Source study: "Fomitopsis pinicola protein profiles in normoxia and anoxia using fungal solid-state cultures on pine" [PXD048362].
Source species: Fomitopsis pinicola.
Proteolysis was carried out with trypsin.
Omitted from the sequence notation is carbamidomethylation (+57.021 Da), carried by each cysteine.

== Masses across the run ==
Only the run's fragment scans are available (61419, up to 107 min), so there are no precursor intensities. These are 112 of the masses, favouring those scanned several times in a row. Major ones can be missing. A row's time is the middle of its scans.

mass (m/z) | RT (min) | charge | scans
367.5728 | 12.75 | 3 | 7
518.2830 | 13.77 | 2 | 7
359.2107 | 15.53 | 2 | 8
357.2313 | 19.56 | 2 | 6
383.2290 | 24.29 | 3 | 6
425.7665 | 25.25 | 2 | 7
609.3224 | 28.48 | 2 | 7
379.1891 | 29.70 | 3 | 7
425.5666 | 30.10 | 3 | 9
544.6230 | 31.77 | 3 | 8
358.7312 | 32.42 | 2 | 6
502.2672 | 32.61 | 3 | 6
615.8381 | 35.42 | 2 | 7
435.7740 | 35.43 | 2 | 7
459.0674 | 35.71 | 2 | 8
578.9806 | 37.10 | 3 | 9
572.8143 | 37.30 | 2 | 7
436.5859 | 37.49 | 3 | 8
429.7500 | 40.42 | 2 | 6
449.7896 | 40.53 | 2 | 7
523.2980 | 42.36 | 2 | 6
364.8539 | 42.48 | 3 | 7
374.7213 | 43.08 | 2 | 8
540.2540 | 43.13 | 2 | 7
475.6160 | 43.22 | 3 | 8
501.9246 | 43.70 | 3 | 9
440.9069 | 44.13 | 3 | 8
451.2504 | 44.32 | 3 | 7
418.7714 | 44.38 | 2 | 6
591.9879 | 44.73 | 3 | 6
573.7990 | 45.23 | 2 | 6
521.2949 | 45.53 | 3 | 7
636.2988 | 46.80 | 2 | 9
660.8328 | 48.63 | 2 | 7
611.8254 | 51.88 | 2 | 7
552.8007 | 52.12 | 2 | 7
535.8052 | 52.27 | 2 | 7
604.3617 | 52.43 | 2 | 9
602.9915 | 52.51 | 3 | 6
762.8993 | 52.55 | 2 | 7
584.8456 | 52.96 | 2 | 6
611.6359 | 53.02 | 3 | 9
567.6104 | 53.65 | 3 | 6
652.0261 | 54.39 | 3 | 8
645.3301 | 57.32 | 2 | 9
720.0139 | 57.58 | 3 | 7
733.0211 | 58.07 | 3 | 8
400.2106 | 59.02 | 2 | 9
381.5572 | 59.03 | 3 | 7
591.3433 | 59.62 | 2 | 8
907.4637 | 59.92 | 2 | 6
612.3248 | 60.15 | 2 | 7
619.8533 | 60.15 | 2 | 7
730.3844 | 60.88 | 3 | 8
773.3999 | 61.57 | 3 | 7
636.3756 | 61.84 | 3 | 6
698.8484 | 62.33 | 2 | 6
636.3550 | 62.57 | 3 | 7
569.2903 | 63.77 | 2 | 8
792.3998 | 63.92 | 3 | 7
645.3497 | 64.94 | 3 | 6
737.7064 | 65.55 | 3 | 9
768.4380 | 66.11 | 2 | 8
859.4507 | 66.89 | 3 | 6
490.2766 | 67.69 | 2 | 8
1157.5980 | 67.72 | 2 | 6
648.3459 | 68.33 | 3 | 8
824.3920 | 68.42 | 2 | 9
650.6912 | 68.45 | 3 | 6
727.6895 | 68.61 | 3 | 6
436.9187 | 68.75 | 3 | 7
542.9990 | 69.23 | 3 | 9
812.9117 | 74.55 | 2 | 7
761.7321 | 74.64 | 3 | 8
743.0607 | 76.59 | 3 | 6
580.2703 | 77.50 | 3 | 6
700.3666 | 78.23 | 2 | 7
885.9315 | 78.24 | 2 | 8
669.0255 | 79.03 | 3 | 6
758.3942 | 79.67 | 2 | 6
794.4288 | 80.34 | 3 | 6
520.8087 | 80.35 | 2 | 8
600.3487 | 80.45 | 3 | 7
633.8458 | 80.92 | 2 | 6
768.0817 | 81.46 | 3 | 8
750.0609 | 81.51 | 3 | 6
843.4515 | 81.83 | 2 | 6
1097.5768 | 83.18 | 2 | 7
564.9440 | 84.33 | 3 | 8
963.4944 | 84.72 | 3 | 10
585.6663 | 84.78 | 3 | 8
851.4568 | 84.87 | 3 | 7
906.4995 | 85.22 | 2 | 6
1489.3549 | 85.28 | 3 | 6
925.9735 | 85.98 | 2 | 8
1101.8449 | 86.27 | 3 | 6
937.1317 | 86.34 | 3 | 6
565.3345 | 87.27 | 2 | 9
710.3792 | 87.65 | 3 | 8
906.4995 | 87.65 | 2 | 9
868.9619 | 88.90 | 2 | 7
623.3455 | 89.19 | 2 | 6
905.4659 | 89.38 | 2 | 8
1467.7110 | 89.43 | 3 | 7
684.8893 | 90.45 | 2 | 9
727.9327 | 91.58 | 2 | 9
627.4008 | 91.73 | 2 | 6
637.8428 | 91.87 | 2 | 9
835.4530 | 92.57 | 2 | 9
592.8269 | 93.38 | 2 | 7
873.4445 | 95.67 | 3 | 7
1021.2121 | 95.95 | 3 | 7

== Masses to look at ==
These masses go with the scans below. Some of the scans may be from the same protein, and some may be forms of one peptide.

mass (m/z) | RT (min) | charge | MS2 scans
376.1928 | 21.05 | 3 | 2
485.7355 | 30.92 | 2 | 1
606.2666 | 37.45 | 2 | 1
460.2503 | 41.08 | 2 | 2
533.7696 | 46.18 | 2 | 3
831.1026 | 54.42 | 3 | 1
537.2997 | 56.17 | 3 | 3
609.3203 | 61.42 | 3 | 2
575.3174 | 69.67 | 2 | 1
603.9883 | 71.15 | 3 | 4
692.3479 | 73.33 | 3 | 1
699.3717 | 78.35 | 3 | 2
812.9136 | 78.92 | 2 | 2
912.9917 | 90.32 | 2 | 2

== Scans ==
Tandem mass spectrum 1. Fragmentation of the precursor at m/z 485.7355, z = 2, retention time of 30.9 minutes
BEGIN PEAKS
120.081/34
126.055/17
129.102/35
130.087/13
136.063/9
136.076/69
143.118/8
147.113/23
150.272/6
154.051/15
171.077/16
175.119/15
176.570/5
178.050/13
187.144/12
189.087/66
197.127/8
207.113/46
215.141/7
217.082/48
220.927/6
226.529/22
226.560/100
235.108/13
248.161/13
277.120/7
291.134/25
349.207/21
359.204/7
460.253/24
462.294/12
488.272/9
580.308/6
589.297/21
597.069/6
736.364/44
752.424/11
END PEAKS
Ranking:
* AYFETPSR (0.99)
Protein: Eukaryotic peptide chain release factor GTP-binding subunit (FOMPIDRAFT_1035273, S8EHD3, Fomitopsis schrenkii)
Fragment matches:
120.08 immonium F
136.08 immonium Y
175.12 y1
207.11 a2
235.11 b2
359.20 y3
460.25 y4
589.30 y5
736.36 y6

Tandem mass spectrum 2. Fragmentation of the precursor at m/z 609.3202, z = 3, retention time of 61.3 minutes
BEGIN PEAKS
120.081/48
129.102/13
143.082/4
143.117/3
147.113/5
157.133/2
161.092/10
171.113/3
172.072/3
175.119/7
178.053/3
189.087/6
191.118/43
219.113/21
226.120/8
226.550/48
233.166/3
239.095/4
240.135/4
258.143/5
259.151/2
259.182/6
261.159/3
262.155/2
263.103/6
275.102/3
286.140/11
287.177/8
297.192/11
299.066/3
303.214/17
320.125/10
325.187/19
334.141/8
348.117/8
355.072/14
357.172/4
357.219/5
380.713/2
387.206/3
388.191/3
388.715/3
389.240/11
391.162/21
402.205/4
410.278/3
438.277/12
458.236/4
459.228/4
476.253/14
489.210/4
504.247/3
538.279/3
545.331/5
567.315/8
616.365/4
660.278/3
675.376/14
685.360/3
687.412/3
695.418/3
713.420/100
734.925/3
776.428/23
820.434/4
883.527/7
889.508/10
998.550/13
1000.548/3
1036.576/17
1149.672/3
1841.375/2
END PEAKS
Ranking:
* STM(ox)GGNLLFLTGTVDKR (0.99)
Protein: Eukaryotic peptide chain release factor GTP-binding subunit (FOMPIDRAFT_1035273, S8EHD3, Fomitopsis schrenkii)
Fragment matches:
120.08 immonium F
161.09 a2
175.12 y1
189.09 b2
240.14 int GTV-H2O
258.14 int GTV
303.21 y2
388.72 y7^2+
675.38 y6
776.43 y7
889.51 y8
1036.58 y9
1149.67 y10
Further peaks fit a co-eluting peptide: AFDGIPAGVIEK [z=2] - y1 147.11, b2 219.11, b3 334.14, y3 389.24, b4 391.16, b5 504.25, y5 545.33, y6 616.37, y7 713.42, y9 883.53, y10 998.55

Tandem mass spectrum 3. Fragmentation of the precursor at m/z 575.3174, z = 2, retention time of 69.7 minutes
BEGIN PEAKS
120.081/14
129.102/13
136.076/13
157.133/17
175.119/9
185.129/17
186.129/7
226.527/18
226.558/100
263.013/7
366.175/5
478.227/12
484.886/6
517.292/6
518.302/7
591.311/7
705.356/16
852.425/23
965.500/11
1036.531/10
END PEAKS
Ranking:
* LALFNLSESR (0.99)
Protein: DNA damage-binding protein 1 (DAEQUDRAFT_357103, A0A165TRS1, Daedalea quercina)
Fragment matches:
120.08 immonium F
157.13 a2
175.12 y1
185.13 b2
478.23 y4
591.31 y5
705.36 y6
852.43 y7
965.50 y8

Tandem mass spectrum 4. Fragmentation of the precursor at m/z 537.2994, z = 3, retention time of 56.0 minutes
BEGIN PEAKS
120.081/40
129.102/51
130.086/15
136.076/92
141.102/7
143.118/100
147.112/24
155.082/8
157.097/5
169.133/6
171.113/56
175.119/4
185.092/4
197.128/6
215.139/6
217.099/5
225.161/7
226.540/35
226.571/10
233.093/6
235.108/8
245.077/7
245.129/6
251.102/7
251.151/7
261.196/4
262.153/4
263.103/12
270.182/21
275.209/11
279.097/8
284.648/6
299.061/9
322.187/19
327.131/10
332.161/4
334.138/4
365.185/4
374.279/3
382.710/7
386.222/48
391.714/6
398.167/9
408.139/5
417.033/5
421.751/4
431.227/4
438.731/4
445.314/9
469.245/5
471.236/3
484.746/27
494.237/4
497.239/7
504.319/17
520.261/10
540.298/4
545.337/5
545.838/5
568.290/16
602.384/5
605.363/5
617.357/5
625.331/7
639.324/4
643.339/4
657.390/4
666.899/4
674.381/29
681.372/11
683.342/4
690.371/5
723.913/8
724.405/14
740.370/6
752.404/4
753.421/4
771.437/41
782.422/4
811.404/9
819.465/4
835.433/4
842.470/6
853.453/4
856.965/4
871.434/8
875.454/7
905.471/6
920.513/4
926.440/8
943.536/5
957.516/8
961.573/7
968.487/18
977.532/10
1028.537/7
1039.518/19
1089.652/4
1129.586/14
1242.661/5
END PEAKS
Ranking:
* YDEIKDKLTPFLK (0.75)
* YDEIKDKLTPFIK (0.25)
Protein: Eukaryotic peptide chain release factor GTP-binding subunit (FOMPIDRAFT_1035273, S8EHD3, Fomitopsis schrenkii)
Fragment matches (top candidate):
120.08 immonium F
129.10 y1-H2O
130.09 y1-NH3
136.08 immonium Y
147.11 y1
251.10 a2
279.10 b2
408.14 b3
504.32 y4
545.34 y9^2+
545.84 y9^2+ iso1
605.36 y5
657.39 y11-H2O^2+
723.91 y12^2+
961.57 y8
1089.65 y9

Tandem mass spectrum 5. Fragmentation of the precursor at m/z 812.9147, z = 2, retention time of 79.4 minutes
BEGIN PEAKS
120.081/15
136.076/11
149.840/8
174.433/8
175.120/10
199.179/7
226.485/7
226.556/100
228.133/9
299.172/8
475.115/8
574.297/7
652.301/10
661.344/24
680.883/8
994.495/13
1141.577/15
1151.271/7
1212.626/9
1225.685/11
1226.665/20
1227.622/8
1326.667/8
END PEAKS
Ranking:
* LNANAFSFVPGQGFR (0.99)
Protein: Eukaryotic peptide chain release factor GTP-binding subunit (FOMPIDRAFT_1035273, S8EHD3, Fomitopsis schrenkii)
Fragment matches:
120.08 immonium F
175.12 y1
228.13 b2
299.17 b3
661.34 y6
994.50 y9
1141.58 y10
1212.63 y11
1326.67 y12

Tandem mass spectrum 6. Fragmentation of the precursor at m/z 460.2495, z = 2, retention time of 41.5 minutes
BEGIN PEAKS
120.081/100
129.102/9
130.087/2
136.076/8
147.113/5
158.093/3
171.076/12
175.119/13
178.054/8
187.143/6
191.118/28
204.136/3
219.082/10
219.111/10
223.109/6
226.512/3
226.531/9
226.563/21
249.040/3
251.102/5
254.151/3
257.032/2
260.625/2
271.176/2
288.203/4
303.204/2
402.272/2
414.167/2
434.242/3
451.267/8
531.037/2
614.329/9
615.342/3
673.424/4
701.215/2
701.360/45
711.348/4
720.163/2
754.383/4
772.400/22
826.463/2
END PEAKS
Ranking:
* DMGTIVVGK (0.90)
Protein: Eukaryotic peptide chain release factor GTP-binding subunit (FOMPIDRAFT_1035273, S8EHD3, Fomitopsis schrenkii)
Fragment matches:
129.10 y1-H2O
130.09 y1-NH3
147.11 y1
204.14 y2
219.08 a2
303.20 y3
402.27 y4
673.42 y7
Further peaks fit a co-eluting peptide: FASYYIR [z=2] - y1 175.12, b2 219.11, y2 288.20, y3 451.27, y4 614.33, y5 701.36, y6 772.40

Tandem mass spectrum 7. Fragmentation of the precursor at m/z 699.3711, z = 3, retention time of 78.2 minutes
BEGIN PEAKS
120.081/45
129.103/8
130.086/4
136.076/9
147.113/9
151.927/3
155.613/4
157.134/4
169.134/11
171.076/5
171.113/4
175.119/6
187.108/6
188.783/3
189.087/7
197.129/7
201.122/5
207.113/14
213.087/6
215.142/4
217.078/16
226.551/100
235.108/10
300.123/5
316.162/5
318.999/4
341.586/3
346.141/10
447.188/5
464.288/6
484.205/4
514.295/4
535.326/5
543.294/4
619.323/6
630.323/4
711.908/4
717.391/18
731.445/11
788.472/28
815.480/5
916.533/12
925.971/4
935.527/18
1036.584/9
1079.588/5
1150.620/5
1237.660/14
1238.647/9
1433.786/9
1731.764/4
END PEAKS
Ranking:
* TDVSFIPVSAYTGLNLKDR (0.90)
Protein: Eukaryotic peptide chain release factor GTP-binding subunit (FOMPIDRAFT_1035273, S8EHD3, Fomitopsis schrenkii)
Fragment matches:
120.08 immonium F
136.08 immonium Y
175.12 y1
189.09 a2
217.08 b2
514.30 y4-NH3
619.32 y11^2+
717.39 y13^2+
815.48 y7
916.53 y8
1079.59 y9
1150.62 y10
1237.66 y11
1433.79 y13
Further peaks fit a co-eluting peptide: FSETFGPVAFAVK [z=2] - y1 147.11, b2 235.11, y4 464.29, y5 535.33, y7 731.45, y8 788.47, y10 1036.58

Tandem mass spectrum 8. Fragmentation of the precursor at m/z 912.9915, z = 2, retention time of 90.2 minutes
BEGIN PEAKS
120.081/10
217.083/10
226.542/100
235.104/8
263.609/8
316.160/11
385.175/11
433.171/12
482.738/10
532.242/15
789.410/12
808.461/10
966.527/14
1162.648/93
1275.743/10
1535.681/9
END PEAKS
Compared with scan 7, this peptide measures about 271.12 Da lighter. Shared peaks include scan 7's b2. Shifted by that mass: scan 7's y9 to 808.46 (y7 here), y11 to 966.53 (y9 here), y13 to 1162.65 (y11 here).
Ranking:
* TDVSFIPVSAYTGLNLK (0.90)
Protein: Eukaryotic peptide chain release factor GTP-binding subunit (FOMPIDRAFT_1035273, S8EHD3, Fomitopsis schrenkii)
Fragment matches:
120.08 immonium F
217.08 b2
385.18 b4-H2O
532.24 b5-H2O
808.46 y7
966.53 y9
1162.65 y11
1275.74 y12

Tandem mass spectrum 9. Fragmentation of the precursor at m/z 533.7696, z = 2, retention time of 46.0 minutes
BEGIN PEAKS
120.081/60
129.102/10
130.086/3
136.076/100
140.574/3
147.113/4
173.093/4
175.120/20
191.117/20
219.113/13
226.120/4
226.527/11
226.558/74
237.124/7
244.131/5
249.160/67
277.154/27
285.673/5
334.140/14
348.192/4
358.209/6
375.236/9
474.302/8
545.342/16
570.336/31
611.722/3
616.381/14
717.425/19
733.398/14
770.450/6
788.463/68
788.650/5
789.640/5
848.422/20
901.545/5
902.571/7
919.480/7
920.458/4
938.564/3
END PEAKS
Ranking:
* FADYPQLGR (0.99)
Protein: Eukaryotic peptide chain release factor GTP-binding subunit (FOMPIDRAFT_1035273, S8EHD3, Fomitopsis schrenkii)
Fragment matches:
120.08 immonium F
136.08 immonium Y
175.12 y1
191.12 a2
219.11 b2
226.12 int PQ
277.15 y5-NH3^2+
285.67 y5^2+
334.14 b3
570.34 y5
733.40 y6
848.42 y7
Further peaks fit a co-eluting peptide: YLATAAVLSR [z=2] - b3 348.19, y3 375.24, y4 474.30, y5 545.34, y6 616.38, y7 717.43, y8 788.46, y9 901.55

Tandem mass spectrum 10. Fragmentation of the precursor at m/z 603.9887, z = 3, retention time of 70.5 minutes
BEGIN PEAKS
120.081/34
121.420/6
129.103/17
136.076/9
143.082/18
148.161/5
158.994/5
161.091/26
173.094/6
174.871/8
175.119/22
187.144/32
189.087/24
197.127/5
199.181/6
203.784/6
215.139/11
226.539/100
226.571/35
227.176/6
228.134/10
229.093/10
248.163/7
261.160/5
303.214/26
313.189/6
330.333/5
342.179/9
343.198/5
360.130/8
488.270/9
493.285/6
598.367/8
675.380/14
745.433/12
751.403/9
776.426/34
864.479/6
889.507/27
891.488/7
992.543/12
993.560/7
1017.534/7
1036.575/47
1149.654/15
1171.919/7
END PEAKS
Relative to scan 2, the neutral mass is about 15.99 Da lighter. Recurring here: scan 2's b2, y1, y2, y6, y7, y8, y9 and y10.
Ranking:
* STMGGNLLFLTGTVDKR (0.99)
Protein: Eukaryotic peptide chain release factor GTP-binding subunit (FOMPIDRAFT_1035273, S8EHD3, Fomitopsis schrenkii)
Fragment matches:
120.08 immonium F
161.09 a2
175.12 y1
189.09 b2
229.09 int GGN
303.21 y2
342.18 int GGNL
343.20 int VDK
360.13 int MGGN
675.38 y6
776.43 y7
889.51 y8
1036.58 y9
1149.65 y10

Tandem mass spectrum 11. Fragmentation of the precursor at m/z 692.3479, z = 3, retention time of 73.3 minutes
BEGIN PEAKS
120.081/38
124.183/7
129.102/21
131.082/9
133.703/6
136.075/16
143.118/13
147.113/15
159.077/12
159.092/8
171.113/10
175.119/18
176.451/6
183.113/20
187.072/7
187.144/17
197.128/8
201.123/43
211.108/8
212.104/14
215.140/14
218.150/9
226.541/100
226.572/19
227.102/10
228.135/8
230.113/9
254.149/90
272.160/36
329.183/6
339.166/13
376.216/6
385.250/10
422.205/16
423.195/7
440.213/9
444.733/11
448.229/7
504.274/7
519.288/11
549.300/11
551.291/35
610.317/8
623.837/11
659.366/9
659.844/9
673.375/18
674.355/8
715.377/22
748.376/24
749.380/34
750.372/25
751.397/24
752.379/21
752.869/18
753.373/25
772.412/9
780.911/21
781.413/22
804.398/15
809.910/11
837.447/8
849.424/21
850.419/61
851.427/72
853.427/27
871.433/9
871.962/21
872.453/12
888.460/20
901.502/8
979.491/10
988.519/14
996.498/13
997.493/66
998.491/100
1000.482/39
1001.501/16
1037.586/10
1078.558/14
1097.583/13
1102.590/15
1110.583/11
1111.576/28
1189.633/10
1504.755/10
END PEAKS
Ranking:
* EVQTLADESTLHDLFGTAK (0.99)
Protein: Eukaryotic peptide chain release factor GTP-binding subunit (FOMPIDRAFT_1035273, S8EHD3, Fomitopsis schrenkii)
Fragment matches:
120.08 immonium F
129.10 y1-H2O
147.11 y1
201.12 a2
211.11 b2-H2O
212.10 int GTA-H2O
218.15 y2
230.11 int GTA
329.18 a3
339.17 b3-H2O
376.22 y4
440.21 b4-H2O
444.73 y8^2+
659.84 y12^2+
751.40 y7
752.87 y14^2+
753.37 y14^2+ iso1
850.42 b15^2+
851.43 y16-NH3^2+
871.43 y8-NH3
888.46 y8
1102.59 y10
1189.63 y11
1504.76 y14
Further peaks fit a co-eluting peptide: GTLLFTGATASWR [z=2] - b2 159.08, y1 175.12, b3 272.16, y3 448.23, y7 748.38, y8 849.42, y9 996.50

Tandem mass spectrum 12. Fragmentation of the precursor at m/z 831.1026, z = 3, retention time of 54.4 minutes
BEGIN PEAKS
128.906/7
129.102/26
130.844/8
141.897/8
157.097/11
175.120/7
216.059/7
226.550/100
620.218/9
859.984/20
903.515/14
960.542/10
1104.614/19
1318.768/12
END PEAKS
Ranking:
* GVEDGDISPGFVLTSPNKPVHAVR (0.90)
Protein: Eukaryotic peptide chain release factor GTP-binding subunit (FOMPIDRAFT_1035273, S8EHD3, Fomitopsis schrenkii)
Fragment matches:
129.10 a2
157.10 b2
175.12 y1
859.98 y16^2+
903.52 y17^2+
1104.61 y10
1318.77 y12

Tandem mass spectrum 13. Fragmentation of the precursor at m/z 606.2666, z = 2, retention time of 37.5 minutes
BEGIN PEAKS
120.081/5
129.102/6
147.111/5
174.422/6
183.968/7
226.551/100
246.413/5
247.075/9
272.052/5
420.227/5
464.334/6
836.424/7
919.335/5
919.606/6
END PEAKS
Ranking:
* MDESTVEWSK (0.90)
Protein: Eukaryotic peptide chain release factor GTP-binding subunit (FOMPIDRAFT_1035273, S8EHD3, Fomitopsis schrenkii)
Fragment matches:
129.10 y1-H2O
147.11 y1
247.08 b2
420.23 y3
836.42 y7

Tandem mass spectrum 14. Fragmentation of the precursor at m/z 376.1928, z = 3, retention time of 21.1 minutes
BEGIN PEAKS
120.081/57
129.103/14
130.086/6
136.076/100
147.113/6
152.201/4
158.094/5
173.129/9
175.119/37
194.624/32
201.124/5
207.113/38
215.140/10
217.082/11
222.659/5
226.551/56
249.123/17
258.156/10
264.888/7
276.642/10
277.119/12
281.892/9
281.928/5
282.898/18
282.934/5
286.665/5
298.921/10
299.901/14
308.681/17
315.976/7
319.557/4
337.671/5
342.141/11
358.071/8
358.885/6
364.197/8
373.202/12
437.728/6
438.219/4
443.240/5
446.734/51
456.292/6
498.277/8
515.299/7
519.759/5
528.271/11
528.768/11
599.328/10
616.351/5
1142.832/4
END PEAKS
Compared with scan 1, the neutral mass is about 156.10 Da heavier. Shared peaks include scan 1's y1. Shifted by that mass: that scan's y3 to 515.30 (y4 here), y4 to 616.35 (y5 here).
Ranking:
* AYFETPSRR (0.99)
Protein: Eukaryotic peptide chain release factor GTP-binding subunit (FOMPIDRAFT_1035273, S8EHD3, Fomitopsis schrenkii)
Fragment matches:
120.08 immonium F
136.08 immonium Y
158.09 y1-NH3
175.12 y1
207.11 a2
249.12 int FE-CO
258.16 y4^2+
277.12 int FE
308.68 y5^2+
364.20 y6-H2O^2+
373.20 y6^2+
437.73 y7-H2O^2+
438.22 y7-NH3^2+
446.73 y7^2+
498.28 y4-NH3
515.30 y4
519.76 y8-NH3^2+
528.27 y8^2+
528.77 y8^2+ iso1
599.33 y5-NH3
616.35 y5

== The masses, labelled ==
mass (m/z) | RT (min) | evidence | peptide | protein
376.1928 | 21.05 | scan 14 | AYFETPSRR | Eukaryotic peptide chain release factor GTP-binding subunit (S8EHD3)
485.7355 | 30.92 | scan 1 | AYFETPSR | Eukaryotic peptide chain release factor GTP-binding subunit (S8EHD3)
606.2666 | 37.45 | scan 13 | MDESTVEWSK | Eukaryotic peptide chain release factor GTP-binding subunit (S8EHD3)
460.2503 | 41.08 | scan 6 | DMGTIVVGK | Eukaryotic peptide chain release factor GTP-binding subunit (S8EHD3)
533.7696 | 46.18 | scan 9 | FADYPQLGR | Eukaryotic peptide chain release factor GTP-binding subunit (S8EHD3)
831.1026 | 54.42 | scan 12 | GVEDGDISPGFVLTSPNKPVHAVR | Eukaryotic peptide chain release factor GTP-binding subunit (S8EHD3)
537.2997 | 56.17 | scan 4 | YDEIKDKLTPFLK (I or L uncertain) | Eukaryotic peptide chain release factor GTP-binding subunit (S8EHD3)
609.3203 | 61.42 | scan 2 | STM(ox)GGNLLFLTGTVDKR | Eukaryotic peptide chain release factor GTP-binding subunit (S8EHD3)
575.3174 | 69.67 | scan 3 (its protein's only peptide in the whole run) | LALFNLSESR | DNA damage-binding protein 1 (A0A165TRS1) (rests on one peptide)
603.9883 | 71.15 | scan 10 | STMGGNLLFLTGTVDKR | Eukaryotic peptide chain release factor GTP-binding subunit (S8EHD3)
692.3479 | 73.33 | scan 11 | EVQTLADESTLHDLFGTAK | Eukaryotic peptide chain release factor GTP-binding subunit (S8EHD3)
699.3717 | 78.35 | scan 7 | TDVSFIPVSAYTGLNLKDR | Eukaryotic peptide chain release factor GTP-binding subunit (S8EHD3)
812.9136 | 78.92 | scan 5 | LNANAFSFVPGQGFR | Eukaryotic peptide chain release factor GTP-binding subunit (S8EHD3)
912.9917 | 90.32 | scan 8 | TDVSFIPVSAYTGLNLK | Eukaryotic peptide chain release factor GTP-binding subunit (S8EHD3)

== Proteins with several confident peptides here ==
- Scans 1, 2, 4, 5, 6, 7, 8, 9, 10, 11, 12, 13 and 14: 12 peptides of Eukaryotic peptide chain release factor GTP-binding subunit (FOMPIDRAFT_1035273, S8EHD3, Fomitopsis schrenkii). These scans cover residues 4-18, 131-149, 165-181, 222-230, 299-308, 311-323, 331-349, 391-399, 448-471 and 548-556 of its 593 residues.